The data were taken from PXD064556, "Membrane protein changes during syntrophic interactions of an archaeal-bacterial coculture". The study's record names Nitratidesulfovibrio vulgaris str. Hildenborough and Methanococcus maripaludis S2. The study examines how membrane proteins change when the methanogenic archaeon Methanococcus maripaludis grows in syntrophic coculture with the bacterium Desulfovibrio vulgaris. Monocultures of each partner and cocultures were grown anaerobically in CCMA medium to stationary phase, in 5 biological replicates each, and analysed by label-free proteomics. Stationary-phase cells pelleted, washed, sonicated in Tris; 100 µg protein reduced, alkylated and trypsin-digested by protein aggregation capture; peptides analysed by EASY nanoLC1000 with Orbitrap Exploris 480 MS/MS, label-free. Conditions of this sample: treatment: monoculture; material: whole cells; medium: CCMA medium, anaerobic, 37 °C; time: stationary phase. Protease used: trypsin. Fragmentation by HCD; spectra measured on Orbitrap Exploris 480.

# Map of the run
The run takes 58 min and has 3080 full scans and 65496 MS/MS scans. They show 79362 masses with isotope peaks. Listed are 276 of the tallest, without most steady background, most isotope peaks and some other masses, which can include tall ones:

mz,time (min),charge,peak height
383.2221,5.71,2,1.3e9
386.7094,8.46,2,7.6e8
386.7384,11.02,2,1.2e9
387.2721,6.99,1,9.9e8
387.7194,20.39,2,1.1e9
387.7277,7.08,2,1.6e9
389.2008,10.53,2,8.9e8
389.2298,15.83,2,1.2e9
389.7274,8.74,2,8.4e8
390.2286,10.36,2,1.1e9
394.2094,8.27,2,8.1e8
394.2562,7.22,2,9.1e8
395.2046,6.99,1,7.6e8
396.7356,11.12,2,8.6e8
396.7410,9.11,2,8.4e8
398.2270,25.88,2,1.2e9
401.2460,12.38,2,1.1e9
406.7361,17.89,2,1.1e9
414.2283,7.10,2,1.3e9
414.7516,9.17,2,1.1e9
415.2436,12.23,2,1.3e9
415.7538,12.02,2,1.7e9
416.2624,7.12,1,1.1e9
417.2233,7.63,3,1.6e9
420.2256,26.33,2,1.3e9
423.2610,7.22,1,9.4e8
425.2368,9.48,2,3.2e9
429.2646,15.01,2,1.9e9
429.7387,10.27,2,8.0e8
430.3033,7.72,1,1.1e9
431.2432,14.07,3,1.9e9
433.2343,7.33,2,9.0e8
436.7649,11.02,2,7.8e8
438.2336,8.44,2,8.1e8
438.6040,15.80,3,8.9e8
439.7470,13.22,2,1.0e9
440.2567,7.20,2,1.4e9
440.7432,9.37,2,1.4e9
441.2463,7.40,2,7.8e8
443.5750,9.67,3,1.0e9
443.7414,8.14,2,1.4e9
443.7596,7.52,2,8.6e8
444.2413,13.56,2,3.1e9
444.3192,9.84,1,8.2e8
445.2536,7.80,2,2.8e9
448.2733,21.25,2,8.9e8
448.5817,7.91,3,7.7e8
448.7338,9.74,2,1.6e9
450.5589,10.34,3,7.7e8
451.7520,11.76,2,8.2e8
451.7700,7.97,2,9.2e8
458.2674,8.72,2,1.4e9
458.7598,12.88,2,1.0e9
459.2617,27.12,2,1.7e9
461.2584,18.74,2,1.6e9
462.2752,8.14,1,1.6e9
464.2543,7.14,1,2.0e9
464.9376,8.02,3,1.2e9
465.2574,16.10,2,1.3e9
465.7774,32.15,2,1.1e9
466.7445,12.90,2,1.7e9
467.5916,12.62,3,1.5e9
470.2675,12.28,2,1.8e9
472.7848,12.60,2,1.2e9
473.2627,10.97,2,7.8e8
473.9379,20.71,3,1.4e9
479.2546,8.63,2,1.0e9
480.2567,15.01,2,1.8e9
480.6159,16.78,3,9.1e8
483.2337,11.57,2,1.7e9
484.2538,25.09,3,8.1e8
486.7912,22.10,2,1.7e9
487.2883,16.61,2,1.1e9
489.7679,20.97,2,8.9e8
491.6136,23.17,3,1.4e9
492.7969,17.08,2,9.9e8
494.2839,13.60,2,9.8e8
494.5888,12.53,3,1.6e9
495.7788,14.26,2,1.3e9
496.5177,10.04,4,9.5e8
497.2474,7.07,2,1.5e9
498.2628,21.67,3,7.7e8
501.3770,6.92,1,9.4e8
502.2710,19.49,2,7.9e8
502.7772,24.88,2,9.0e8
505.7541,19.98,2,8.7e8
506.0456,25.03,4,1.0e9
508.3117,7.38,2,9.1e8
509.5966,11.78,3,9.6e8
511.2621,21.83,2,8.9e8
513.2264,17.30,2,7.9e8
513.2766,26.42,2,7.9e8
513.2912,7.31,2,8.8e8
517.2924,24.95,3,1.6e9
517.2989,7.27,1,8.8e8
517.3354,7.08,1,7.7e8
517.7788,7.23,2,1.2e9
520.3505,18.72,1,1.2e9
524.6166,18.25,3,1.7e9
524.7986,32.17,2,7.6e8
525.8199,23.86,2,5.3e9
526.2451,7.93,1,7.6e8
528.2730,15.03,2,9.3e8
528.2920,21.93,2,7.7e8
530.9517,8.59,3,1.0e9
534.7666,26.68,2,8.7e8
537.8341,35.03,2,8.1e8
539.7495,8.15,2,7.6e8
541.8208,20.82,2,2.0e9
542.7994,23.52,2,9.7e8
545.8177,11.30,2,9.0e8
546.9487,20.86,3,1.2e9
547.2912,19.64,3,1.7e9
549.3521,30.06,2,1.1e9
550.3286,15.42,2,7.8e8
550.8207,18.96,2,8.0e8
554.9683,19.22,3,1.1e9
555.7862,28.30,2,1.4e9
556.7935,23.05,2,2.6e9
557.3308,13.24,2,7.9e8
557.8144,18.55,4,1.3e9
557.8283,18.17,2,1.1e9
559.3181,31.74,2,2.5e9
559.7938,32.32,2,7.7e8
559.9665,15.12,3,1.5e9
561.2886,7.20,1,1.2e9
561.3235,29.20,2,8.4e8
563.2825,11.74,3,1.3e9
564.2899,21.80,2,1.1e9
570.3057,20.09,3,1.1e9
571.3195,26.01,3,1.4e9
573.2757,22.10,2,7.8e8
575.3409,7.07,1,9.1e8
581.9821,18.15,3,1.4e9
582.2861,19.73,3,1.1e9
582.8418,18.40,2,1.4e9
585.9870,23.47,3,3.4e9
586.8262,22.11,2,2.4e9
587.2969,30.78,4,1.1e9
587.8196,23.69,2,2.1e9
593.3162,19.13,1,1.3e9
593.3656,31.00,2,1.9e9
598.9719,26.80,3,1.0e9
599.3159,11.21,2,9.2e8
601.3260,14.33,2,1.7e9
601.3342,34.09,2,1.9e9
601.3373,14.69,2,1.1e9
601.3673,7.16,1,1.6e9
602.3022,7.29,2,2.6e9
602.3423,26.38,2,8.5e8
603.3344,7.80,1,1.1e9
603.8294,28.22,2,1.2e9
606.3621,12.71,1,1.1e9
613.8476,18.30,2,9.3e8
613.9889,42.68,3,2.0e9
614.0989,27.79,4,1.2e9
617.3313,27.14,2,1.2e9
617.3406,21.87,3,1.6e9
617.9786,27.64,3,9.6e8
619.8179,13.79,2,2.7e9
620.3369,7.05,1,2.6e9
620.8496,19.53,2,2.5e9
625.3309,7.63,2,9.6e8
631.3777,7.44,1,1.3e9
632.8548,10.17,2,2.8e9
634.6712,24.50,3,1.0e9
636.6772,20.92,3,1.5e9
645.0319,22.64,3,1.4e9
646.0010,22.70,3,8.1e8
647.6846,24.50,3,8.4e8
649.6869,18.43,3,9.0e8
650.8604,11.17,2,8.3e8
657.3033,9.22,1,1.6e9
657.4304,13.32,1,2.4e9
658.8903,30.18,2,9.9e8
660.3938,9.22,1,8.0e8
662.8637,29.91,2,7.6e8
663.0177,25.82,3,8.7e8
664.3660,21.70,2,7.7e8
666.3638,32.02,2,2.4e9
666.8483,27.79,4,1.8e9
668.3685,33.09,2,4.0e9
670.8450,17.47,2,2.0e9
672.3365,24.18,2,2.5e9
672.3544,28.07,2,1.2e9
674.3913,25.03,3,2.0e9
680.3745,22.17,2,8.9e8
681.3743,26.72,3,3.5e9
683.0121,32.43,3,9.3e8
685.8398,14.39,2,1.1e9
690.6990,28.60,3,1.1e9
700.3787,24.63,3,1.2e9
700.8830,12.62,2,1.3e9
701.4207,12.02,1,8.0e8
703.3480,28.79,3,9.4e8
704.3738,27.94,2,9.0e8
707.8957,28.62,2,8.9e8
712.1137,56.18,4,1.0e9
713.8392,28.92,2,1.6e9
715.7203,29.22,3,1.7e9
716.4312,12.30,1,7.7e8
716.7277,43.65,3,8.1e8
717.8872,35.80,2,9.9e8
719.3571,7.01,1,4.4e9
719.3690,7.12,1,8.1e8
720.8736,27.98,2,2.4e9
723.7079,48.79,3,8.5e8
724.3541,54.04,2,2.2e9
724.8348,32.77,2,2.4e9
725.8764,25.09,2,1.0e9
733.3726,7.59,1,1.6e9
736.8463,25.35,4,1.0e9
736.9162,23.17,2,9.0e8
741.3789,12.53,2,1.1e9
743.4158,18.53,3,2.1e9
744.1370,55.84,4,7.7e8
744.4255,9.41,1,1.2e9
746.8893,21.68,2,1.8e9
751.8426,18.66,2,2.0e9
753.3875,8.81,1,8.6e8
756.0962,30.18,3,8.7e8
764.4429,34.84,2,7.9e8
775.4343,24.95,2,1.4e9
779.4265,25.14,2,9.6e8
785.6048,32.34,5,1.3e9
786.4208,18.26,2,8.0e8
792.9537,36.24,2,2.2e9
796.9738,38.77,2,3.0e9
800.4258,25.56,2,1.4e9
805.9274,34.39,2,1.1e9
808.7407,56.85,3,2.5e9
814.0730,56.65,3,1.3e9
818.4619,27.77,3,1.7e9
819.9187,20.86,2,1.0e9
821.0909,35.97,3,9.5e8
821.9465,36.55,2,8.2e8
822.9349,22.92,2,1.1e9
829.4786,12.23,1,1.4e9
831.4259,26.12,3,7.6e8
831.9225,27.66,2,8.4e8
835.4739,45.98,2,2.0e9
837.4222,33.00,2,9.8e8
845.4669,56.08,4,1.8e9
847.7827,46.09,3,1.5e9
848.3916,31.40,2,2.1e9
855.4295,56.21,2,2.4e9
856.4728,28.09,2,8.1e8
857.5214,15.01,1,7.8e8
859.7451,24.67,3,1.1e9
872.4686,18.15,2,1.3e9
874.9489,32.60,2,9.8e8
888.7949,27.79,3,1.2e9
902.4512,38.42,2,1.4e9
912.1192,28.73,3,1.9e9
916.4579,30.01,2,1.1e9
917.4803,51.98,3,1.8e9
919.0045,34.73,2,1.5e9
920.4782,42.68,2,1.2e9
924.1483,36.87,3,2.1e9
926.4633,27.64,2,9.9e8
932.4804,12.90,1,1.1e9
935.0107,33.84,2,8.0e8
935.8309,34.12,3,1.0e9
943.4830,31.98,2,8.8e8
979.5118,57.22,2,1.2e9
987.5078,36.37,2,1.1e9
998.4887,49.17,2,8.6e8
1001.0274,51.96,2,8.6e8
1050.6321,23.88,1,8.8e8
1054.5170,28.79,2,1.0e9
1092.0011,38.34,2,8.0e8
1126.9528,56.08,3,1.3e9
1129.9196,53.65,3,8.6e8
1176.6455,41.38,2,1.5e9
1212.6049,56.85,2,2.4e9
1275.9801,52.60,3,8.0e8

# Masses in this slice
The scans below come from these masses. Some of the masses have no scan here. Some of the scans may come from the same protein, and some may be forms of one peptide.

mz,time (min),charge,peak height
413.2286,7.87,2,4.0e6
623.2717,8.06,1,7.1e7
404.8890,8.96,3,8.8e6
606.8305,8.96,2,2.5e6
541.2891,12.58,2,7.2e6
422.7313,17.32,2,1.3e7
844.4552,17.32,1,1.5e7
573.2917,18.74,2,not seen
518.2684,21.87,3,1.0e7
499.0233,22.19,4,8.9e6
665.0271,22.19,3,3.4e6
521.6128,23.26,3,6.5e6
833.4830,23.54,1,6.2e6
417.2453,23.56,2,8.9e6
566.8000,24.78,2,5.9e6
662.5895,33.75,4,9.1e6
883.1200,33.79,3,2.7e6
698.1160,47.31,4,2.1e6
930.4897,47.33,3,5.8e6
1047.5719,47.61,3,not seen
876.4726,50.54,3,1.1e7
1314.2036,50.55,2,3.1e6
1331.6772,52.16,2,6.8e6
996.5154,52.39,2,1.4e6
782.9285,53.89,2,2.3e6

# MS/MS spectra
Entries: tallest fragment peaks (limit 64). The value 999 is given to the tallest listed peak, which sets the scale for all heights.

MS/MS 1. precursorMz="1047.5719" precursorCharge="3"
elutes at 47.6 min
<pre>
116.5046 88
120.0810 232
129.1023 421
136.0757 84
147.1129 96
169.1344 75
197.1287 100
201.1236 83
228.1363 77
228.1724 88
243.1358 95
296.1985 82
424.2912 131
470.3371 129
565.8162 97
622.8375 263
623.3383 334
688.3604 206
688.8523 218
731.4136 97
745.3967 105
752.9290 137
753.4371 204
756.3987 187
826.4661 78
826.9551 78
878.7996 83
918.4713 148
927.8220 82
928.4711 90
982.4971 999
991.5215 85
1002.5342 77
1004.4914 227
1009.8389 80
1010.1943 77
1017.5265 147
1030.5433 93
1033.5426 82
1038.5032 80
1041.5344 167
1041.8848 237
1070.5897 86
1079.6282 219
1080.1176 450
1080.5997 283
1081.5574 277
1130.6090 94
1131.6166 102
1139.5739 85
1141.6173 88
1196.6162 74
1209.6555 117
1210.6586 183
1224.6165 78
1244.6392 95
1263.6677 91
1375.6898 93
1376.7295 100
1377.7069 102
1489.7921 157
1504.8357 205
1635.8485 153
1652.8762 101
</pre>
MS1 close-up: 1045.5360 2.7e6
Ranking: {"LTAAREFEVLNMLFPVVKVPEPIEQNR with an M+1 precursor": "90%"}
Interpreted peaks: immonium F (120.0810), b2-H2O (197.1287), int LN (228.1363), int VK (228.1724), int IE (243.1358), int PVV (296.1985), int PVVK (424.2912), b10++ (565.8162), b11++ (622.8375), b11++ 13C (623.3383), b12++ (688.3604), y13++ (752.9290), y13++ 13C (753.4371), y6 (756.3987), y14++ (826.4661), b8 (918.4713), y8 (982.4971), b9 (1017.5265), b19-H2O++ (1070.5897), b19++ (1079.6282), y9 (1081.5574), b10 (1130.6090), b10 13C (1131.6166), y10 (1209.6555), y10 13C (1210.6586), b11 (1244.6392), b12 (1375.6898), y13 (1504.8357), b14 (1635.8485)

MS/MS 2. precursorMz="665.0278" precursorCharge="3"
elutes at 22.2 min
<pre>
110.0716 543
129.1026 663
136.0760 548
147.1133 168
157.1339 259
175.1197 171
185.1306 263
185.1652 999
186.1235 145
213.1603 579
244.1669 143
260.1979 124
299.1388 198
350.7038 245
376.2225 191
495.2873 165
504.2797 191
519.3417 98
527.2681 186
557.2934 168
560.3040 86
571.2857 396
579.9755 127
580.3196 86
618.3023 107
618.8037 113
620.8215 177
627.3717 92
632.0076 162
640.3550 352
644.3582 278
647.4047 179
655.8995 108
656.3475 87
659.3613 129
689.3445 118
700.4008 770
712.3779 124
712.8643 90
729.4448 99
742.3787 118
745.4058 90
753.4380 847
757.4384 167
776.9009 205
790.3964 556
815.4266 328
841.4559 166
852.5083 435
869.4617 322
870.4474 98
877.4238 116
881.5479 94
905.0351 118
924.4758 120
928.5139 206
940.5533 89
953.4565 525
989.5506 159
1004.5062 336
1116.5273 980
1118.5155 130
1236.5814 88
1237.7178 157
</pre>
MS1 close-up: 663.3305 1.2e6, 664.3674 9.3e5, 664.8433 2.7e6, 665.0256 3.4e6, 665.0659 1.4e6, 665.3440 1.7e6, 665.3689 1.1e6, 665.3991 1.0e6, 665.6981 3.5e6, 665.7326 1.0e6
Ranking: {"VGVGKEGDVYHVLLTNHR": "99%"}
Interpreted peaks: immonium H (110.0716), a2 (129.1026), immonium Y (136.0760), y1 (175.1197), y8++ (495.2873), y4 (527.2681), b11++ (571.2857), y15+++ (579.9755), b12++ (620.8215), y17+++ (632.0076), y5 (640.3550), y12++ (712.3779), b8 (742.3787), y6 (753.4380), y13++ (776.9009), y7 (852.5083), y15++ (869.4617), b10 (1004.5062)
Probably co-isolated: IASDLKKPIVLDPVGAGATK/3 at m/z 665.06, with y1 (147.1133), b2 (185.1306), y4 (376.2225), y6 (504.2797), y8 (700.4008), y9 (815.4266), y10 (928.5139), y13 (1237.7178)

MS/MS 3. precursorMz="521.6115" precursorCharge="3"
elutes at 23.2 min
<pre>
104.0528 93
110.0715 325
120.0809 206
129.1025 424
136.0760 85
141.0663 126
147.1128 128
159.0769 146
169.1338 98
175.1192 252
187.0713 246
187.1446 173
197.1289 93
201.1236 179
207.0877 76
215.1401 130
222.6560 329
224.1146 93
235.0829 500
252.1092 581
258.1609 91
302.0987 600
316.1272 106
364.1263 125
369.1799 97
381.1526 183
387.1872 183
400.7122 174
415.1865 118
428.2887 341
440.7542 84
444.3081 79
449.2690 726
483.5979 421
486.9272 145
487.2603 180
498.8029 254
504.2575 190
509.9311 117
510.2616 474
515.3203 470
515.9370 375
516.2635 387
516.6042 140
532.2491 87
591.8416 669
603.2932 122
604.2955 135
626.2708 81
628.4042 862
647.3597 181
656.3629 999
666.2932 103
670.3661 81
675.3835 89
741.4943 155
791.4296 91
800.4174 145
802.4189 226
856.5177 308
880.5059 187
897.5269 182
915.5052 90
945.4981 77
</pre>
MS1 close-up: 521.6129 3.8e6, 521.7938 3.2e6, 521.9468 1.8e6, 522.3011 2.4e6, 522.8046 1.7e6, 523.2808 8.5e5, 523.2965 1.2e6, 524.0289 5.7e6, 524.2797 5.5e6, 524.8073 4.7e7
Ranking: {"NHEWVPIQDLRR": "99%"}
Interpreted peaks: immonium H (110.0715), int VP-CO (169.1338), y1 (175.1192), int VP (197.1289), y3++ (222.6560), a2 (224.1146), b2-NH3 (235.0829), b2 (252.1092), int EW (316.1272), b3-NH3 (364.1263), b3 (381.1526), y7-NH3++ (440.7542), y3 (444.3081), y7++ (449.2690), y11+++ (483.5979), y8++ (498.8029), precursor-NH3+++ (515.9370), y9++ (591.8416), y10-H2O++ (647.3597), y10++ (656.3629), y5-NH3 (670.3661), y7-NH3 (880.5059), y7 (897.5269)
Probably co-isolated: ADDIISPALK/2 at m/z 521.79, with y1 (147.1128), b2 (187.0713), b3 (302.0987), y4 (428.2887), y5 (515.3203), y6 (628.4042), y8 (856.5177)

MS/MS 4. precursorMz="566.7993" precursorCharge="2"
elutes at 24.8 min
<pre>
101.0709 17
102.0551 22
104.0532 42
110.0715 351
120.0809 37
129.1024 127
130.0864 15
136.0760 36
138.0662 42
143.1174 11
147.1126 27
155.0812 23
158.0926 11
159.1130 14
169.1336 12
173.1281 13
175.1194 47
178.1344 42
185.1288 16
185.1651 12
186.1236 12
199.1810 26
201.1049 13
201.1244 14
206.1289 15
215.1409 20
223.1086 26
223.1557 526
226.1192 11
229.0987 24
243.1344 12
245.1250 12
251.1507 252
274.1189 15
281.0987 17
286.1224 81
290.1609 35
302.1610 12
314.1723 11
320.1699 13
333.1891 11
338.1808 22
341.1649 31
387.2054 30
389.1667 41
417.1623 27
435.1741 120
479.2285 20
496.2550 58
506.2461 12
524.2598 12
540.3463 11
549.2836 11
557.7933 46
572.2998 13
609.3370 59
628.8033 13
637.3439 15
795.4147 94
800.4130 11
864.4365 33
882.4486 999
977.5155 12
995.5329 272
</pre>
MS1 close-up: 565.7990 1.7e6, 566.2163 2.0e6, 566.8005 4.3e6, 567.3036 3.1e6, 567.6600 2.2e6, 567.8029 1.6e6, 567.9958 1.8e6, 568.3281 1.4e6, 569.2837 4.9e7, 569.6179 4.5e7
Ranking: {"HISWLYASR": "99%"}
Interpreted peaks: immonium H (110.0715), immonium Y (136.0760), y1-NH3 (158.0926), int IS-CO (173.1281), y1 (175.1194), int IS (201.1244), a2 (223.1557), y2-NH3 (245.1250), b2 (251.1507), int SW (274.1189), b3-H2O (320.1699), y3 (333.1891), b3 (338.1808), int ISW (387.2054), y4-NH3 (479.2285), y4 (496.2550), b4-H2O (506.2461), b4 (524.2598), precursor-H2O++ (557.7933), y5 (609.3370), b5 (637.3439), y6 (795.4147), b6 (800.4130), y7-H2O (864.4365), y7 (882.4486), y8-H2O (977.5155), y8 (995.5329)

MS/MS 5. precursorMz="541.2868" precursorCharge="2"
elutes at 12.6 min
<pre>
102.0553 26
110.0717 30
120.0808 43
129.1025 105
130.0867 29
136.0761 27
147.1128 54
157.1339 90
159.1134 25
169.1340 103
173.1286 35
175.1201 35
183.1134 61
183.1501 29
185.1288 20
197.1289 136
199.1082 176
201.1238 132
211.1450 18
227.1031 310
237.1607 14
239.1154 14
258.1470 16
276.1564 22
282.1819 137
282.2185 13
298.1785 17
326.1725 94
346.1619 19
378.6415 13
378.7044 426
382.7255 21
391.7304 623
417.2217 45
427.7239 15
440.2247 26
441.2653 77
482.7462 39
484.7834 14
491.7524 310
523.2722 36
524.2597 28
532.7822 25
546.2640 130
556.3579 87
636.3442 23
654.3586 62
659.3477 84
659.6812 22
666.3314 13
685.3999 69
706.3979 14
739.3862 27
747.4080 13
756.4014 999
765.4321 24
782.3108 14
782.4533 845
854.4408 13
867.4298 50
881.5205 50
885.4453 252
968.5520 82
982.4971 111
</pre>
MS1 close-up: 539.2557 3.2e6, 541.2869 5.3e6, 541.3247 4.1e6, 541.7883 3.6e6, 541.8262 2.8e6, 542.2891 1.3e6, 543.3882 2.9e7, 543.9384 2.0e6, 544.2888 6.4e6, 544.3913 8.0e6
Ranking: {"VPEPIEQNR": "99%"}
Interpreted peaks: immonium E (102.0553), a2 (169.1340), y1 (175.1201), int PI-CO (183.1501), b2 (197.1289), int PE-CO (199.1082), int PI (211.1450), int PE (227.1031), a3 (298.1785), b3 (326.1725), y6++ (378.7044), y3 (417.2217), y8-H2O++ (482.7462), y8++ (491.7524), y4 (546.2640), y5 (659.3477), y6 (756.4014), y7-H2O (867.4298), y7 (885.4453), y8 (982.4971)
Probably co-isolated: ISVPEGRPVK/2 at m/z 541.32, with y1 (147.1128), b2 (201.1238), y5 (556.3579), y6 (685.3999), y7 (782.4533), y8 (881.5205), y9 (968.5520)

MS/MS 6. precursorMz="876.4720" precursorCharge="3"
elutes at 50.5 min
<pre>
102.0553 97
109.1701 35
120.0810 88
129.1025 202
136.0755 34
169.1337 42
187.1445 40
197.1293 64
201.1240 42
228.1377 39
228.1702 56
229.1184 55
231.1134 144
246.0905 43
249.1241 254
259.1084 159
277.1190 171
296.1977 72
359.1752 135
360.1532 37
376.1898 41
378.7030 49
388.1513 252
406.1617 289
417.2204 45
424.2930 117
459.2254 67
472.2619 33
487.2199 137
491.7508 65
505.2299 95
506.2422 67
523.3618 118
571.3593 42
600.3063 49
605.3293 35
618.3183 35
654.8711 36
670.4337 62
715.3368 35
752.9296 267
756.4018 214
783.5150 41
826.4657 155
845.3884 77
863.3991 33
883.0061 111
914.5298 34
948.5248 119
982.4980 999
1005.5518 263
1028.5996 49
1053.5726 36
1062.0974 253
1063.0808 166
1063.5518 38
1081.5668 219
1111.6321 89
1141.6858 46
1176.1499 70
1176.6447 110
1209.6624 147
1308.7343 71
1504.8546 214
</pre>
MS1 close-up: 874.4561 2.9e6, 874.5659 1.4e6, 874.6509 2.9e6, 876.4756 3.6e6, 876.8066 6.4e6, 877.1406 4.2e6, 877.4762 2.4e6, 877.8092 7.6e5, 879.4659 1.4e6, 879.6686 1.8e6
Compared with scan 5, the neutral mass is about 1545.84 Da heavier. Recurring here: scan 5's y3, y6, y6++, y8 and y8++.
Ranking: {"EFEVLNMLFPVVKVPEPIEQNR": "99%"}
Interpreted peaks: a1 (102.0553), immonium F (120.0810), int PV-CO (169.1337), int PV (197.1293), int EV-CO (201.1240), int VK (228.1702), int EV (229.1184), int NM (246.0905), a2 (249.1241), b2-H2O (259.1084), b2 (277.1190), int PVV (296.1977), int LNM (359.1752), int FEV (376.1898), y6++ (378.7030), b3-H2O (388.1513), b3 (406.1617), y3 (417.2204), int PVVK (424.2930), int LNML (472.2619), b4-H2O (487.2199), y8++ (491.7508), b4 (505.2299), int NMLF (506.2422), int PVVKV (523.3618), b5-H2O (600.3063), y10++ (605.3293), b5 (618.3183), y11++ (654.8711), b6-NH3 (715.3368), y13++ (752.9296), y6 (756.4018), y14++ (826.4657), b7-H2O (845.3884), b7 (863.3991), y15++ (883.0061), y16++ (948.5248), y8 (982.4980), y17++ (1005.5518), y18-NH3++ (1053.5726), y18++ (1062.0974), y9-H2O (1063.5518), y9 (1081.5668), y19++ (1111.6321), y20++ (1176.1499), y20++ 13C (1176.6447), y10 (1209.6624), y11 (1308.7343), y13 (1504.8546)

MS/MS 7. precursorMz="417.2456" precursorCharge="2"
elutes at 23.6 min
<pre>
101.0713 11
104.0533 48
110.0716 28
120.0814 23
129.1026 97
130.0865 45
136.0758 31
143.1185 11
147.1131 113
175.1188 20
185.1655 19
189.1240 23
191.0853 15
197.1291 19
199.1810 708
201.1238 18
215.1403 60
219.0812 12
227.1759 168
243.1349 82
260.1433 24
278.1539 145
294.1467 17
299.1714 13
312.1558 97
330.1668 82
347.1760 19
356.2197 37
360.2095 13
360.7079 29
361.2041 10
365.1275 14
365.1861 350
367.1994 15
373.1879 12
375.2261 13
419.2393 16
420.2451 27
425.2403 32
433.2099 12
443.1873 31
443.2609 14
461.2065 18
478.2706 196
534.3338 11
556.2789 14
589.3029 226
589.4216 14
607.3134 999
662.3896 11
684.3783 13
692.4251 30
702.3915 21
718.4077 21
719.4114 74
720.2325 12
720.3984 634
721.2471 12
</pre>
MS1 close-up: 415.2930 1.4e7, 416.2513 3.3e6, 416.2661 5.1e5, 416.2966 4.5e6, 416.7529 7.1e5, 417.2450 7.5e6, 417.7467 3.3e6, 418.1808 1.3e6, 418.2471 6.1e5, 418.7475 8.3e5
Ranking: {"IIEISMK": "95%"}
Interpreted peaks: immonium M (104.0533), y1-H2O (129.1026), y1-NH3 (130.0865), y1 (147.1131), int SM-CO (191.0853), a2 (199.1810), int IS (201.1238), int IE-CO (215.1403), int SM (219.0812), b2 (227.1759), int IE (243.1349), y2-H2O (260.1433), y2 (278.1539), int EIS-H2O (312.1558), int EIS (330.1668), y3-H2O (347.1760), b3 (356.2197), y3 (365.1861), int EISM (461.2065), y4 (478.2706), y5-H2O (589.3029), y5 (607.3134), y6-H2O (702.3915), y6 (720.3984)

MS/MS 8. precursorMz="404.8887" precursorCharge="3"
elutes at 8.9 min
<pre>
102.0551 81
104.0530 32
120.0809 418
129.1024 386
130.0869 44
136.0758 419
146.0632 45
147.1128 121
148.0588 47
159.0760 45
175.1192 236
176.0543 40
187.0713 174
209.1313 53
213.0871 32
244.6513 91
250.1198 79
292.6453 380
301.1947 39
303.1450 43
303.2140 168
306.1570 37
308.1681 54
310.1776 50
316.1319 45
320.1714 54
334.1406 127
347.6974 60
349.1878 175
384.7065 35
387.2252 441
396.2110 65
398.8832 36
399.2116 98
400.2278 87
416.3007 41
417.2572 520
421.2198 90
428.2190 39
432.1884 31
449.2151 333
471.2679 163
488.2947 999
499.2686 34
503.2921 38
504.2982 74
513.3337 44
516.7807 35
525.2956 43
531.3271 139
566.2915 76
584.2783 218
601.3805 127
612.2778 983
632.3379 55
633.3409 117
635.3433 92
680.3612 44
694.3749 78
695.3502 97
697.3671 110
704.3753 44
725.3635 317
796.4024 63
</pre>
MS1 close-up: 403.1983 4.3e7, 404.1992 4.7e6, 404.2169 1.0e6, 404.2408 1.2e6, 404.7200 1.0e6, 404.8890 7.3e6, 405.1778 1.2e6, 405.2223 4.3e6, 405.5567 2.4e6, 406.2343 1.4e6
Ranking: {"YREYLANKR": "99%"}
Interpreted peaks: immonium E (102.0551), immonium Y (136.0758), y1 (175.1192), y3++ (209.1313), y4++ (244.6513), y5++ (301.1947), b2-NH3 (303.1450), y2 (303.2140), b2 (320.1714), precursor-H2O+++ (398.8832), precursor-NH3+++ (399.2116), y3-NH3 (400.2278), y3 (417.2572), a3 (421.2198), b3-NH3 (432.1884), b3 (449.2151), y4-NH3 (471.2679), y4 (488.2947), y8-NH3++ (516.7807), y8++ (525.2956), y5 (601.3805), b4 (612.2778), a5 (697.3671), b5 (725.3635), b6 (796.4024)

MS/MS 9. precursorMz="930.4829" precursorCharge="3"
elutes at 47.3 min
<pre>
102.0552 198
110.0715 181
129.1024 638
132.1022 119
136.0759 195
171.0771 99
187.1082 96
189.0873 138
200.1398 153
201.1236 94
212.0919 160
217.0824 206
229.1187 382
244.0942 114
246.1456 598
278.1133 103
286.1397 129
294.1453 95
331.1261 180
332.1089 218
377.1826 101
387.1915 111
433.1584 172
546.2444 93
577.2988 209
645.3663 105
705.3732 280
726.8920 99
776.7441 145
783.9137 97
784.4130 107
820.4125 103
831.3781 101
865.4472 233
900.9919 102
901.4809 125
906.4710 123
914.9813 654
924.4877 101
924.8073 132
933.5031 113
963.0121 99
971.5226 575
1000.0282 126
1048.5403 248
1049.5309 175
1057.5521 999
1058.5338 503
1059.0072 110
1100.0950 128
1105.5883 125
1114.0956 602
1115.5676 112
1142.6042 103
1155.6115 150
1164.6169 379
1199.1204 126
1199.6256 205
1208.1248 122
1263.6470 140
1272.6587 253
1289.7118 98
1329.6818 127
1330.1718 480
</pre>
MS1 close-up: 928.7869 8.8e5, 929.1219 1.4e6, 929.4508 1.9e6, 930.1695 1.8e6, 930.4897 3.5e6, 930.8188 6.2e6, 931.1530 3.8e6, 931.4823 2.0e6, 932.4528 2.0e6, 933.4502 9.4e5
Ranking: {"KYGIDKDIDKLYNYVIGDITSENI": "99%"}
Interpreted peaks: immonium E (102.0552), y1 (132.1022), immonium Y (136.0759), int TS-H2O (171.0771), int TS (189.0873), int SE (217.0824), y2-NH3 (229.1187), int EN (244.0942), y2 (246.1456), int YN (278.1133), int GID (286.1397), int SEN (331.1261), int NYV (377.1826), int GDIT (387.1915), y5-NH3 (546.2444), b5 (577.2988), b11++ (645.3663), b12++ (726.8920), b13++ (783.9137), b13++ 13C (784.4130), b7 (820.4125), y8-NH3 (831.3781), b14++ (865.4472), b15-NH3++ (906.4710), b15++ (914.9813), precursor-H2O+++ (924.4877), precursor-NH3+++ (924.8073), b8 (933.5031), b16-NH3++ (963.0121), b16++ (971.5226), b17++ (1000.0282), b9 (1048.5403), b18++ (1057.5521), b19-NH3++ (1105.5883), b19++ (1114.0956), b20-H2O++ (1155.6115), b20++ (1164.6169), b21-H2O++ (1199.1204), b21-NH3++ (1199.6256), b21++ (1208.1248), b22-H2O++ (1263.6470), b22++ (1272.6587), b11 (1289.7118), b23++ (1329.6818)

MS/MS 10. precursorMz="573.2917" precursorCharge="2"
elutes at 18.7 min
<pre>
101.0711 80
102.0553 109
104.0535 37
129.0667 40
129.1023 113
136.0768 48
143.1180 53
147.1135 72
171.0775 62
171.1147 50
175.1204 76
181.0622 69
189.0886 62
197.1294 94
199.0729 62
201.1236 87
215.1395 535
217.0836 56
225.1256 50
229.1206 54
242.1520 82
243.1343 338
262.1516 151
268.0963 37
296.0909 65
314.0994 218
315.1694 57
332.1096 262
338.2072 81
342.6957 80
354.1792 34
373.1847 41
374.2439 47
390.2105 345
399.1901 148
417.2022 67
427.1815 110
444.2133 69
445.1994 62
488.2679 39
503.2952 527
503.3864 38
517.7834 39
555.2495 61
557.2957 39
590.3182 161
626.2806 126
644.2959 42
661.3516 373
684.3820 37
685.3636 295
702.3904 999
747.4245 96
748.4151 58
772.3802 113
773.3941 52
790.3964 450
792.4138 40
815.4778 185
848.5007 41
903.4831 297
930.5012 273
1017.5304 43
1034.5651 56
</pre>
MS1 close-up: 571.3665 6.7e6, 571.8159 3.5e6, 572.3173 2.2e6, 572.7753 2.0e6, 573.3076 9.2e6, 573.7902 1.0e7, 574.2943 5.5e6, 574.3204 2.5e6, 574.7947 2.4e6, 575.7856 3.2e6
Ranking: unidentified

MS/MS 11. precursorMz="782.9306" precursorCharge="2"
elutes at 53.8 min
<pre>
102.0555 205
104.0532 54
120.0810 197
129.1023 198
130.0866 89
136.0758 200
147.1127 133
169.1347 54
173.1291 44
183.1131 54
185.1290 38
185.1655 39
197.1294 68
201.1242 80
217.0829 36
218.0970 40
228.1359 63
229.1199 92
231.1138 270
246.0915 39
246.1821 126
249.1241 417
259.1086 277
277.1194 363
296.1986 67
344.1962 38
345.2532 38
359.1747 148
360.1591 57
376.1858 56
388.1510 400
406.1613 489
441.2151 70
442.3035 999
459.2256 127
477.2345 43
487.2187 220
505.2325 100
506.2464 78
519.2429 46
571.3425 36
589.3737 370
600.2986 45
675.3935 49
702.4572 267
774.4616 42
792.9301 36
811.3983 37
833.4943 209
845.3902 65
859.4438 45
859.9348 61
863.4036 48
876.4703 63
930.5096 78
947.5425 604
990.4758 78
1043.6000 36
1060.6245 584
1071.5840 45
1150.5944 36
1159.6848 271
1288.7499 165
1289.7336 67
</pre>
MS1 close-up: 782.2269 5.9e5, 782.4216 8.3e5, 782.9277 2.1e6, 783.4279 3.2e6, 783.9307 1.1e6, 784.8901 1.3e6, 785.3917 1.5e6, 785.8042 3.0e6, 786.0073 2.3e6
Against scan 6, this peptide measures about 1062.55 Da lighter. The peaks in common include that scan's b2, b3, b4 and b7. Shifted by that mass: scan 6's y10 to 147.1127 (y1 here), y11 to 246.1821 (y2 here), y13 to 442.3035 (y4 here).
Ranking: {"EFEVLNMLFPVVK": "99%"}
Interpreted peaks: a1 (102.0555), immonium M (104.0532), immonium F (120.0810), y1-H2O (129.1023), y1-NH3 (130.0866), y1 (147.1127), int PV-CO (169.1347), int PV (197.1294), int EV-CO (201.1242), int NM-CO (218.0970), int LN (228.1359), int EV (229.1199), int NM (246.0915), y2 (246.1821), a2 (249.1241), b2-H2O (259.1086), b2 (277.1194), int PVV (296.1986), int FPV (344.1962), y3 (345.2532), int LNM (359.1747), int FEV (376.1858), b3-H2O (388.1510), b3 (406.1613), y4 (442.3035), a4 (477.2345), b4-H2O (487.2187), b4 (505.2325), int NMLF (506.2464), y5 (589.3737), b5-H2O (600.2986), y6 (702.4572), y7 (833.4943), b7-H2O (845.3902), b7 (863.4036), y8-NH3 (930.5096), y8 (947.5425), y9-NH3 (1043.6000), y9 (1060.6245), y10 (1159.6848), y11 (1288.7499)

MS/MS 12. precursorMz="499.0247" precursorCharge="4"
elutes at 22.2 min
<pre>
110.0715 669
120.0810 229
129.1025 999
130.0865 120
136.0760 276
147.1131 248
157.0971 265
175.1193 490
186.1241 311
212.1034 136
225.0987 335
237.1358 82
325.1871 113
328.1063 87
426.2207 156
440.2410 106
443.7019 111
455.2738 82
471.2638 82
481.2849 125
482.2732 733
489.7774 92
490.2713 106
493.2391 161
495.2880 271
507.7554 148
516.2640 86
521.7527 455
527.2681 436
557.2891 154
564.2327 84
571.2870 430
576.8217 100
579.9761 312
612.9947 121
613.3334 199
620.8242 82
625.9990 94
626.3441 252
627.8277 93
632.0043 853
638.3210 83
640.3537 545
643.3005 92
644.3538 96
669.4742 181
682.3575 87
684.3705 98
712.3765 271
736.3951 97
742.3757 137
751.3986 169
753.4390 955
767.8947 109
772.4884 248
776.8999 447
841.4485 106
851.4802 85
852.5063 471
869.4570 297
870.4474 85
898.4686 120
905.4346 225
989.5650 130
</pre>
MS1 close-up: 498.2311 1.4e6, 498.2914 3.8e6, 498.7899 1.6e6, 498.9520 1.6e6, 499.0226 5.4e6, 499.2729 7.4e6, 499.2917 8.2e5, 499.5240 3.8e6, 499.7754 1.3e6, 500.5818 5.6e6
The same neutral mass as scan 2, at another charge and at about the same time. Shared peaks include scan 2's y6, y7, y8++, y12++, y13++, y15++, y15+++ and y17+++.
Ranking: {"VGVGKEGDVYHVLLTNHR": "99%"}
Interpreted peaks: immonium H (110.0715), a2 (129.1025), immonium Y (136.0760), b2 (157.0971), y1 (175.1193), int GK (186.1241), int HV (237.1358), y3 (426.2207), y8++ (495.2880), y4 (527.2681), b11++ (571.2870), y9++ (576.8217), y15+++ (579.9761), y16+++ (612.9947), y16+++ 13C (613.3334), b12++ (620.8242), y17+++ (632.0043), y5 (640.3537), y12++ (712.3765), b8 (742.3757), y6 (753.4390), y13-H2O++ (767.8947), y13++ (776.8999), b9 (841.4485), y7 (852.5063), y15++ (869.4570), y8 (989.5650)

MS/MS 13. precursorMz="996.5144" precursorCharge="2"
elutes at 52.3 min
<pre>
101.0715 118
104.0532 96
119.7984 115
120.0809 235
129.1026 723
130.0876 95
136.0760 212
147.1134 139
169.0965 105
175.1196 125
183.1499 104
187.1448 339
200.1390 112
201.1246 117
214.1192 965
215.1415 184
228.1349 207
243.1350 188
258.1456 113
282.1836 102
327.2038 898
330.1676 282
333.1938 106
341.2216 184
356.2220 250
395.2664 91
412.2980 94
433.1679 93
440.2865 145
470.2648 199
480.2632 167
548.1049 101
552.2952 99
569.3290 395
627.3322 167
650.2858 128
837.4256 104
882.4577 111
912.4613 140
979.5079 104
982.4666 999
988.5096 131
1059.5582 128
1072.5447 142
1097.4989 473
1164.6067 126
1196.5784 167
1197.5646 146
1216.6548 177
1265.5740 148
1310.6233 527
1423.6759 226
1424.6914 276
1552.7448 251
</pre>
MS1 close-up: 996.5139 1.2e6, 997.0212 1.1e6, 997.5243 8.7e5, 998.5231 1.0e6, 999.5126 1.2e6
Ranking: {"VNLLEINVDPEEFFWK": "99%"}
Interpreted peaks: immonium F (120.0809), y1-H2O (129.1026), y1-NH3 (130.0876), y1 (147.1134), int NL-CO (200.1390), b2 (214.1192), int LE-CO (215.1415), int NL (228.1349), int LE (243.1350), b3 (327.2038), y2 (333.1938), int NLL (341.2216), int LLE (356.2220), b4 (440.2865), int NLLE (470.2648), y3 (480.2632), b5-NH3 (552.2952), b5 (569.3290), y4 (627.3322), int PEEFF (650.2858), y7 (982.4666), y8 (1097.4989), y9 (1196.5784), y10 (1310.6233), y11 (1423.6759), y11 13C (1424.6914), y12 (1552.7448)

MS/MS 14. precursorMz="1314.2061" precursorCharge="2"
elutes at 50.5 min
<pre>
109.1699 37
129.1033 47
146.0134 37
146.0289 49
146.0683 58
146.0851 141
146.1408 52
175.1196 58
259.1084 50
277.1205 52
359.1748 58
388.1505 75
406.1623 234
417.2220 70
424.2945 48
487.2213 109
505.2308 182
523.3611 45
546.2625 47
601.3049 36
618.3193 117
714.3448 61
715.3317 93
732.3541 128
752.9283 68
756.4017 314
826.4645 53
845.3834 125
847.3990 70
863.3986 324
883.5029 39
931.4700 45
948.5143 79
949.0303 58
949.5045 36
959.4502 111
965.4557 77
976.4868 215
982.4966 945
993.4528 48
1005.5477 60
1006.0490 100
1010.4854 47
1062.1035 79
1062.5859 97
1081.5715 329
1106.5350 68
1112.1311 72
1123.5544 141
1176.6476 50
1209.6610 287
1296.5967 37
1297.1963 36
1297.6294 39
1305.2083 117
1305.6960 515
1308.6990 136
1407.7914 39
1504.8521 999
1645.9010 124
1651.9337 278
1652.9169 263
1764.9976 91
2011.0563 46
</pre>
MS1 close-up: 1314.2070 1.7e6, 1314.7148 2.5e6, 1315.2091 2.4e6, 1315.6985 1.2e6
The same neutral mass as scan 6, in a different charge state and at about the same time. Recurring here: that scan's y9, y10, y13, y13++, y14++, y16++, y17++ and y18++.
Ranking: {"EFEVLNMLFPVVKVPEPIEQNR": "99%"}
Interpreted peaks: y1 (175.1196), b2-H2O (259.1084), b2 (277.1205), int LNM (359.1748), b3-H2O (388.1505), b3 (406.1623), y3 (417.2220), int PVVK (424.2945), b4-H2O (487.2213), b4 (505.2308), int PVVKV (523.3611), y4 (546.2625), b5 (618.3193), b6-H2O (714.3448), b6-NH3 (715.3317), b6 (732.3541), y13++ (752.9283), y6 (756.4017), y14++ (826.4645), b7-H2O (845.3834), b7 (863.3986), y16++ (948.5143), b8-NH3 (959.4502), b8 (976.4868), y8 (982.4966), y17++ (1005.5477), y17++ 13C (1006.0490), y18++ (1062.1035), y9 (1081.5715), b9-NH3 (1106.5350), b9 (1123.5544), y10 (1209.6610), precursor-H2O++ (1305.2083), precursor-NH3++ (1305.6960), y12 (1407.7914), y13 (1504.8521), b14 (1645.9010), y14 (1651.9337), y15 (1764.9976)

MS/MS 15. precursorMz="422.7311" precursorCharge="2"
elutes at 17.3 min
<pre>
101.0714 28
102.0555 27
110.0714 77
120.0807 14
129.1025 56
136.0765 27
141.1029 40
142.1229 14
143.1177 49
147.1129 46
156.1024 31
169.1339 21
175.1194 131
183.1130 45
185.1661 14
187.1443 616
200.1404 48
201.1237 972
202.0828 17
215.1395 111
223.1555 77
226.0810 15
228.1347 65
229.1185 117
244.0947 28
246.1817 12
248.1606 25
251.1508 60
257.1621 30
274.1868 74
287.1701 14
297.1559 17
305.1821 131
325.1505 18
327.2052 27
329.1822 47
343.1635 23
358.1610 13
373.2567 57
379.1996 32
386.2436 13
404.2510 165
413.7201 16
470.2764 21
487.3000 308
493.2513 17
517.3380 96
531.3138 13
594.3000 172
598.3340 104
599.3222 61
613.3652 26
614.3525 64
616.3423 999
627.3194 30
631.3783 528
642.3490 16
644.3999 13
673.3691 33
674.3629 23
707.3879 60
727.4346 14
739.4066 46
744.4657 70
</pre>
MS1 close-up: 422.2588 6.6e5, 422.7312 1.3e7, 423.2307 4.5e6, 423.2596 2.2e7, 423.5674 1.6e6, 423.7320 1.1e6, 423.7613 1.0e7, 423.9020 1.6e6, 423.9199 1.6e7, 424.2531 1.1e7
Ranking: {"DIENVVR": "85%", "other": "15%"}
Interpreted peaks: immonium E (102.0555), y1 (175.1194), a2 (201.1237), int EN-H2O (226.0810), b2 (229.1185), int EN (244.0947), y2-NH3 (257.1621), y2 (274.1868), int ENV-H2O (325.1505), int ENV (343.1635), b3 (358.1610), y3 (373.2567), y4-NH3 (470.2764), y4 (487.3000), y5-H2O (598.3340), y5 (616.3423)
Probably co-isolated: TLNIVGTK/2 at m/z 423.26, with y1 (147.1129), b2 (215.1395), y2 (248.1606), y3 (305.1821), b3 (329.1822), y4 (404.2510), y5 (517.3380), y6 (631.3783), y7 (744.4657)

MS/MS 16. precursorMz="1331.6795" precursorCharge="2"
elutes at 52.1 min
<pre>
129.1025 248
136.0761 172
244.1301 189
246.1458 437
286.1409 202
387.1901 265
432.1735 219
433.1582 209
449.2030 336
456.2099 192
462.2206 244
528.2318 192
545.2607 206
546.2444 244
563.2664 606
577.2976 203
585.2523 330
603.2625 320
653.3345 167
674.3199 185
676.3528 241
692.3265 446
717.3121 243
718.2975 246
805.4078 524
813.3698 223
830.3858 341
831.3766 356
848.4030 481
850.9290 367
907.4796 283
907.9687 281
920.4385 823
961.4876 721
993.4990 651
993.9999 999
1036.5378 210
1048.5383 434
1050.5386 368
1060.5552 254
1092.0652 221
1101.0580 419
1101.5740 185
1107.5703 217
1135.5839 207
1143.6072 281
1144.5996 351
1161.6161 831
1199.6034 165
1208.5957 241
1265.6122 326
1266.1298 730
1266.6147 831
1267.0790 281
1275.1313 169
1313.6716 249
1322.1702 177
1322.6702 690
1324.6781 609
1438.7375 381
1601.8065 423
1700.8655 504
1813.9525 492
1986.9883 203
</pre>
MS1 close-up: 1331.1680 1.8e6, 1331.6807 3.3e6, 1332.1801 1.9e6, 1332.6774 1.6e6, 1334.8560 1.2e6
Ranking: {"YGIDKDIDKLYNYVIGDITSENI with an M+1 precursor": "99%"}
Interpreted peaks: immonium Y (136.0761), int DK (244.1301), y2 (246.1458), int GID (286.1409), int GDIT (387.1901), int TSEN (432.1735), b4 (449.2030), y4 (462.2206), y5-H2O (545.2607), y5-NH3 (546.2444), y5 (563.2664), b5 (577.2976), b6-H2O (674.3199), y6 (676.3528), b6 (692.3265), b7 (805.4078), y8-H2O (830.3858), y8-NH3 (831.3766), y8 (848.4030), b14++ (850.9290), b15++ (907.4796), b8 (920.4385), y9 (961.4876), b17++ (993.4990), b17++ 13C (993.9999), b9 (1048.5383), y10 (1060.5552), b19-NH3++ (1092.0652), b20-NH3++ (1135.5839), b10-H2O (1143.6072), b10-NH3 (1144.5996), b10 (1161.6161), b21-H2O++ (1199.6034), b21++ (1208.5957), b22++ (1265.6122), precursor-H2O++ (1322.1702), precursor-NH3++ (1322.6702), b11 (1324.6781), b12 (1438.7375), b13 (1601.8065), b14 (1700.8655), b15 (1813.9525)

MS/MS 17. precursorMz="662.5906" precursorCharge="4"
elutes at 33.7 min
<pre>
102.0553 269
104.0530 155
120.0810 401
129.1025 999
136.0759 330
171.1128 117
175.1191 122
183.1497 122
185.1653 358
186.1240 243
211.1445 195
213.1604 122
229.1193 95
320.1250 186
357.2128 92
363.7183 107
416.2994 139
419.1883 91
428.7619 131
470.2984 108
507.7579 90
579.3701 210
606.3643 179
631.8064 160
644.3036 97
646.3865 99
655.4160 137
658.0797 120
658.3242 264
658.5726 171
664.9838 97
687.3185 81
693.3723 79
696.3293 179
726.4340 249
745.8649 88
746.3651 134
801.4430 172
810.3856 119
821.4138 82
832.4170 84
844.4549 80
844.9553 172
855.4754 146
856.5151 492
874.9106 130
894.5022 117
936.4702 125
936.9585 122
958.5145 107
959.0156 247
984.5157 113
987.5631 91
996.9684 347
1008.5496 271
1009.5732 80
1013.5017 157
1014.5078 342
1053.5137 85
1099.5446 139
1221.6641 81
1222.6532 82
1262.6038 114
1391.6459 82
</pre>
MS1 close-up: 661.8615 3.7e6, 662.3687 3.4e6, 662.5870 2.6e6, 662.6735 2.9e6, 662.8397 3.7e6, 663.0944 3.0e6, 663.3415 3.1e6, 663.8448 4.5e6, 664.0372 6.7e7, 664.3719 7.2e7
Ranking: {"GKLDKLPFEEVEYDEEFYLKR": "99%"}
Interpreted peaks: immonium E (102.0553), immonium F (120.0810), immonium Y (136.0759), y1 (175.1191), int LP-CO (183.1497), b2 (186.1240), int LP (211.1445), int LD (229.1193), int KLD (357.2128), y5++ (363.7183), y3 (416.2994), int LDKL (470.2984), y4 (579.3701), y9++ (631.8064), b6 (655.4160), precursor-H2O++++ (658.0797), precursor-NH3++++ (658.3242), precursor-NH3++++ 13C (658.5726), y15+++ (664.9838), y10-H2O++ (687.3185), b12++ (693.3723), y10++ (696.3293), y5 (726.4340), y11++ (745.8649), y11++ 13C (746.3651), y12++ (810.3856), y19+++ (821.4138), b14++ (832.4170), y6 (855.4754), y13++ (874.9106), y7 (984.5157), y15++ (996.9684), y16++ (1053.5137), y8 (1099.5446), y9 (1262.6038), y10 (1391.6459)

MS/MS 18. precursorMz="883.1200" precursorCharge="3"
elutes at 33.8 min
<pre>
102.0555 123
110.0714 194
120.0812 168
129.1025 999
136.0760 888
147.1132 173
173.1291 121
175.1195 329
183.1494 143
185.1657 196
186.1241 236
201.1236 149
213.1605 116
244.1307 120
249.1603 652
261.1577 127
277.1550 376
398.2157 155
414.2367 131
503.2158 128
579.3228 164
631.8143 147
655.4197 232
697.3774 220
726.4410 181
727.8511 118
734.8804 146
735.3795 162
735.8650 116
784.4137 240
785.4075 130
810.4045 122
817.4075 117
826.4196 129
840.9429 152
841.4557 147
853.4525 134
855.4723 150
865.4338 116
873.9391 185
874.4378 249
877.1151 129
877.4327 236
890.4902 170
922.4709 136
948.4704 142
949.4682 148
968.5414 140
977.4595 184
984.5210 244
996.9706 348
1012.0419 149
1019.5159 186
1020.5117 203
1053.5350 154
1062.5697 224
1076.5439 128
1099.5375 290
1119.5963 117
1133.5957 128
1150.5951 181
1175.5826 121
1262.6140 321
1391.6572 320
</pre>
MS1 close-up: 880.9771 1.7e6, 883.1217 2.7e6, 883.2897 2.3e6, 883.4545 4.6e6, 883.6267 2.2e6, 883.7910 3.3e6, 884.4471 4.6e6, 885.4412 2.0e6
The same neutral mass as scan 17, at another charge and at about the same time. The peaks in common include that scan's y5, y6, y7, y8, y9, y9++, y10 and y15++.
Ranking: {"GKLDKLPFEEVEYDEEFYLKR": "99%"}
Interpreted peaks: immonium E (102.0555), immonium F (120.0812), immonium Y (136.0760), y1 (175.1195), b2 (186.1241), b4 (414.2367), int PFEE (503.2158), b10++ (579.3228), y9++ (631.8143), b6 (655.4197), y5 (726.4410), y6 (855.4723), precursor-H2O+++ (877.1151), precursor-NH3+++ (877.4327), y7 (984.5210), y15++ (996.9706), y8 (1099.5375), y9 (1262.6140), y10 (1391.6572)

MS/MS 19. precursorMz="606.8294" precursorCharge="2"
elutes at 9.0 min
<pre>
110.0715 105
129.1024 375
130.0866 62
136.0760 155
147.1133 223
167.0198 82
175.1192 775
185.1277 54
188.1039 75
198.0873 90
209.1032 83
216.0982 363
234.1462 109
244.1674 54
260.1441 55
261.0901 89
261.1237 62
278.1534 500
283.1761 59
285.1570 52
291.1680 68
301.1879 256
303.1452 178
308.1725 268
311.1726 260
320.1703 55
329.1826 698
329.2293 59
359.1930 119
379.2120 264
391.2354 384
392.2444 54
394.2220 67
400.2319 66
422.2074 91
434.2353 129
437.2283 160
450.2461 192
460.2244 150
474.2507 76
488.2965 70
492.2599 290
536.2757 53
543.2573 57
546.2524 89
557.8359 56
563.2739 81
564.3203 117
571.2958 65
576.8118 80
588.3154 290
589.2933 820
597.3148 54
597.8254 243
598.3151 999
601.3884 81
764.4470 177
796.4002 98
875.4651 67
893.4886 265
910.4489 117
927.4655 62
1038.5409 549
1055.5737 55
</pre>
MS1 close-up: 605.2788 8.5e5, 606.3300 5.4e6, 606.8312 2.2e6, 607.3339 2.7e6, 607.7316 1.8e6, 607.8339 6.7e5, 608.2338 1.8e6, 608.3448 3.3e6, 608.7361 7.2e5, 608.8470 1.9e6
The same neutral mass as scan 8, in a different charge state and at about the same time. Recurring here: scan 8's b2, b6, y1, y4, y5 and y5++.
Ranking: {"YREYLANKR": "99%"}
Interpreted peaks: immonium Y (136.0760), y1 (175.1192), y5++ (301.1879), b2-NH3 (303.1452), b2 (320.1703), y3-NH3 (400.2319), y4 (488.2965), precursor-H2O++ (597.8254), precursor-NH3++ (598.3151), y5 (601.3884), y6 (764.4470), b6 (796.4002), y7-H2O (875.4651), y7 (893.4886), b7 (910.4489), b8 (1038.5409)

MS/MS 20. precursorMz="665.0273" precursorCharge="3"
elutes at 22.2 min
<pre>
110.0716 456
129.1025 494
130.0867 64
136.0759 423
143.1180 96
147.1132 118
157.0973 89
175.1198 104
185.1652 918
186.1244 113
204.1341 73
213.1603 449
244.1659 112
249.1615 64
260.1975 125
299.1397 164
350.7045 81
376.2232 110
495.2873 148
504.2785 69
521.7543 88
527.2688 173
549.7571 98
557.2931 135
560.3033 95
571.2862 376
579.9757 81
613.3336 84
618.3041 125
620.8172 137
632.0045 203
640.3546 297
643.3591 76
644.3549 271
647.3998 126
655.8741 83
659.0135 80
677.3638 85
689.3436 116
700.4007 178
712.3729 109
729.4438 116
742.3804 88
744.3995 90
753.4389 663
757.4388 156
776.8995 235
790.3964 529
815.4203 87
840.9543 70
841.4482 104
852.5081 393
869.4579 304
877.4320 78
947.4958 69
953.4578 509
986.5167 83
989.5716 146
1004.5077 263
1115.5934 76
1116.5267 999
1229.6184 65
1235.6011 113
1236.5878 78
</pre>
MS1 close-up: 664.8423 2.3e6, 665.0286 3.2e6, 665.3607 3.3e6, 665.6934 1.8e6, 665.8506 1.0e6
Same precursor as scan 2 and at about the same time. The peaks in common include that scan's y6, y7, y8++, y12++, y13++, y15++, y15+++ and y17+++.
Ranking: {"VGVGKEGDVYHVLLTNHR": "99%"}
Interpreted peaks: immonium H (110.0716), a2 (129.1025), immonium Y (136.0759), b2 (157.0973), y1 (175.1198), int VL-CO (185.1652), int GK (186.1244), int VL (213.1603), y8++ (495.2873), y4 (527.2688), b11++ (571.2862), y15+++ (579.9757), b12++ (620.8172), y17+++ (632.0045), y5 (640.3546), b13++ (677.3638), y12++ (712.3729), b8 (742.3804), y6 (753.4389), y13++ (776.8995), y14++ (840.9543), b9 (841.4482), y7 (852.5081), y15++ (869.4579), y17++ (947.4958), y8 (989.5716), b10 (1004.5077)

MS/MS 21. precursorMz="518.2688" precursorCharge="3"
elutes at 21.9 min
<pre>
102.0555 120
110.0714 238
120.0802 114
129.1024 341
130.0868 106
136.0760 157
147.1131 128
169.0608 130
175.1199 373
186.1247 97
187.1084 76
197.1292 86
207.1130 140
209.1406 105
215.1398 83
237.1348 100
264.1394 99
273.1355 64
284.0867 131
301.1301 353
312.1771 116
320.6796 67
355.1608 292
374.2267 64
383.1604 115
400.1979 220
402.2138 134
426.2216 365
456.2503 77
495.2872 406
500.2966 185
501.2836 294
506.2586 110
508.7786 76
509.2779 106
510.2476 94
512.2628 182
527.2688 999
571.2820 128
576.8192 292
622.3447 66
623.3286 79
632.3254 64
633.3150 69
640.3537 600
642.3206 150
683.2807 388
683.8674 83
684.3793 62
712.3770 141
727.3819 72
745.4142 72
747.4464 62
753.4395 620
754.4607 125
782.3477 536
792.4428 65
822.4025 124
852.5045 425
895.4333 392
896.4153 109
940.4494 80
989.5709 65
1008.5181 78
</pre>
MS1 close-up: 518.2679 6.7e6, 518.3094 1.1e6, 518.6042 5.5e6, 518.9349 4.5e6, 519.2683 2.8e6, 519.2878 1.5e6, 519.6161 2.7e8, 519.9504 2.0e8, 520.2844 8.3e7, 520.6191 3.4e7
Compared with scan 20, the neutral mass is about 440.28 Da lighter. Shared peaks include scan 20's y1, y4, y5, y6, y7, y8, y8++ and y12++.
Ranking: {"EGDVYHVLLTNHR": "99%"}
Interpreted peaks: a1 (102.0555), immonium H (110.0714), immonium Y (136.0760), b2-H2O (169.0608), y1 (175.1199), int LT-H2O (197.1292), int HV-CO (209.1406), int LT (215.1398), int HV (237.1348), y4++ (264.1394), int YH-CO (273.1355), b3-H2O (284.0867), int YH (301.1301), y2 (312.1771), y5++ (320.6796), b4-H2O (383.1604), int VYH (400.1979), y3 (426.2216), y11+++ (456.2503), y8++ (495.2872), y4-NH3 (510.2476), precursor-H2O+++ (512.2628), y4 (527.2688), y9++ (576.8192), y5-H2O (622.3447), y5-NH3 (623.3286), y5 (640.3537), b6-H2O (683.2807), y11++ (683.8674), y12++ (712.3770), y6 (753.4395), b7-H2O (782.3477), y7 (852.5045), b8-H2O (895.4333), y8 (989.5709), b9-H2O (1008.5181)

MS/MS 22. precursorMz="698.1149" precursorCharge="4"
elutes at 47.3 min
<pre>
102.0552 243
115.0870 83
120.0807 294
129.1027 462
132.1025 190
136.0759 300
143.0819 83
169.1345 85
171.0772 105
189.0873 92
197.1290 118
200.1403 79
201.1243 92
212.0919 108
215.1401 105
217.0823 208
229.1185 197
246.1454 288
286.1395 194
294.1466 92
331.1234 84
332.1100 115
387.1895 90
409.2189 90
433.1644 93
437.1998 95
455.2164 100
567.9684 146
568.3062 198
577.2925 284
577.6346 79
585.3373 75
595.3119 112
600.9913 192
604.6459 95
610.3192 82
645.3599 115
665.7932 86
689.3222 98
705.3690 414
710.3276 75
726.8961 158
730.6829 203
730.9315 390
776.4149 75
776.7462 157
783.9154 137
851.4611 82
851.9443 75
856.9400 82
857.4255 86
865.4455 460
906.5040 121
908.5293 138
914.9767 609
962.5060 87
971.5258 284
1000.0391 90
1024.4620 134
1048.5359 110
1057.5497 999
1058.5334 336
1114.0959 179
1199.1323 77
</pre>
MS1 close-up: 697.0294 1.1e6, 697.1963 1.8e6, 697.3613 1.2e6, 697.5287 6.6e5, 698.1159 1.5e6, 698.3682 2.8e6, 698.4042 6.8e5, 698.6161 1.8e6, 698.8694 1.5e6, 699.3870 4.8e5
Same neutral mass as scan 9, in a different charge state and at about the same time. Recurring here: scan 9's b14++, b15++, b16++, b17++, b18++, b19++, y1 and y2.
Ranking: {"KYGIDKDIDKLYNYVIGDITSENI": "99%"}
Interpreted peaks: immonium E (102.0552), y1 (132.1025), immonium Y (136.0759), int TS-H2O (171.0772), int TS (189.0873), int IT-H2O (197.1290), int IT (215.1401), int SE (217.0823), y2-NH3 (229.1185), y2 (246.1454), int GID (286.1395), int GDIT (387.1895), b5 (577.2925), b15+++ (610.3192), b11++ (645.3599), b18+++ (705.3690), b12++ (726.8961), b20+++ (776.7462), b13++ (783.9154), b14-NH3++ (856.9400), b14++ (865.4455), b15++ (914.9767), b16-H2O++ (962.5060), b16++ (971.5258), b17++ (1000.0391), b9 (1048.5359), b18++ (1057.5497), b19++ (1114.0959), b21-H2O++ (1199.1323)

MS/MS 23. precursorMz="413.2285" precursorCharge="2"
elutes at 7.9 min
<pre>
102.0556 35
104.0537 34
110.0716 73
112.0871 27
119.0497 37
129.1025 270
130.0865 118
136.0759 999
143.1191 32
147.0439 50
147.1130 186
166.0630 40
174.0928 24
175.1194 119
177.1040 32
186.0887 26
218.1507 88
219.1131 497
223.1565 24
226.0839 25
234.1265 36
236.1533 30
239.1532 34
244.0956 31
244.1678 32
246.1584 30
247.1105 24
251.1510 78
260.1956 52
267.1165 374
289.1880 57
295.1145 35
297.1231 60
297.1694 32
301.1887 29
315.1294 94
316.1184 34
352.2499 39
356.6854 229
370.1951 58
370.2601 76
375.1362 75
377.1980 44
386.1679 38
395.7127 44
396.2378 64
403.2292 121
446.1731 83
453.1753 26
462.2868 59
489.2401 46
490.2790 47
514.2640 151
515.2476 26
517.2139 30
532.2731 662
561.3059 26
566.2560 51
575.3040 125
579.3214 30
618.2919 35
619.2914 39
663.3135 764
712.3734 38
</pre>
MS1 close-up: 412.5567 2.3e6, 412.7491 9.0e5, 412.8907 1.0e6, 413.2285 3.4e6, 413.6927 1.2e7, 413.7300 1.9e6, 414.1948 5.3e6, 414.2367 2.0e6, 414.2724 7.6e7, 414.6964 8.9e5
Ranking: {"LHGEELK": "50%", "other": "50%"}
Interpreted peaks: immonium E (102.0556), immonium H (110.0716), y1-H2O (129.1025), y1-NH3 (130.0865), y1 (147.1130), b4++ (219.1131), a2 (223.1565), b2 (251.1510), y2 (260.1956), y6++ (356.6854), int HGEE (453.1753), b5 (566.2560), y5 (575.3040), y6 (712.3734)
Probably co-isolated: YMENAAK/2 at m/z 413.69, with y2 (218.1507), y3 (289.1880), y4 (403.2292), y5 (532.2731), y6 (663.3135)

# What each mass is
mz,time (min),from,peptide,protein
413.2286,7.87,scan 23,LHGEELK (only a guess),"non-specific serine/threonine protein kinase (Q6M1B2), if the peptide is right"
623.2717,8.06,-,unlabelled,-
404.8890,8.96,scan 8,YREYLANKR,non-specific serine/threonine protein kinase (Q6M1B2)
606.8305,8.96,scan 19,YREYLANKR,non-specific serine/threonine protein kinase (Q6M1B2)
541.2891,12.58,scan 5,VPEPIEQNR,non-specific serine/threonine protein kinase (Q6M1B2)
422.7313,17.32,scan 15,DIENVVR,non-specific serine/threonine protein kinase (Q6M1B2)
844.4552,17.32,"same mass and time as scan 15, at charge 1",DIENVVR,non-specific serine/threonine protein kinase (Q6M1B2)
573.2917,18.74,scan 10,unlabelled,-
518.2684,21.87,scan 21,EGDVYHVLLTNHR,non-specific serine/threonine protein kinase (Q6M1B2)
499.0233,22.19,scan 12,VGVGKEGDVYHVLLTNHR,non-specific serine/threonine protein kinase (Q6M1B2)
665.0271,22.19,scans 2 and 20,VGVGKEGDVYHVLLTNHR,non-specific serine/threonine protein kinase (Q6M1B2)
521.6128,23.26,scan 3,NHEWVPIQDLRR,non-specific serine/threonine protein kinase (Q6M1B2)
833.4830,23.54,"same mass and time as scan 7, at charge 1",IIEISMK,non-specific serine/threonine protein kinase (Q6M1B2)
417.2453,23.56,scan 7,IIEISMK,non-specific serine/threonine protein kinase (Q6M1B2)
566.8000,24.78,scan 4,HISWLYASR,non-specific serine/threonine protein kinase (Q6M1B2)
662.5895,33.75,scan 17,GKLDKLPFEEVEYDEEFYLKR,non-specific serine/threonine protein kinase (Q6M1B2)
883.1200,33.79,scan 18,GKLDKLPFEEVEYDEEFYLKR,non-specific serine/threonine protein kinase (Q6M1B2)
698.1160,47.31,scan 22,KYGIDKDIDKLYNYVIGDITSENI,non-specific serine/threonine protein kinase (Q6M1B2)
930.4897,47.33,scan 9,KYGIDKDIDKLYNYVIGDITSENI,non-specific serine/threonine protein kinase (Q6M1B2)
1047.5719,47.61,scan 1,LTAAREFEVLNMLFPVVKVPEPIEQNR with an M+1 precursor,non-specific serine/threonine protein kinase (Q6M1B2)
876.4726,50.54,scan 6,EFEVLNMLFPVVKVPEPIEQNR,non-specific serine/threonine protein kinase (Q6M1B2)
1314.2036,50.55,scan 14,EFEVLNMLFPVVKVPEPIEQNR,non-specific serine/threonine protein kinase (Q6M1B2)
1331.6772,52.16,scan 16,YGIDKDIDKLYNYVIGDITSENI with an M+1 precursor,non-specific serine/threonine protein kinase (Q6M1B2)
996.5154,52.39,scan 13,VNLLEINVDPEEFFWK,non-specific serine/threonine protein kinase (Q6M1B2)
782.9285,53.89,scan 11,EFEVLNMLFPVVK,non-specific serine/threonine protein kinase (Q6M1B2)

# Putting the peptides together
- Scans 1, 2, 3, 4, 5, 6, 7, 8, 9, 11, 12, 13, 14, 15, 16, 17, 18, 19, 20, 21 and 22: 15 peptides of non-specific serine/threonine protein kinase (MMP0004, Q6M1B2). These scans cover residues 11-29, 86-103, 123-167, 183-198, 244-271 and 275-298 of its 298 residues. Scan 23 may belong here too.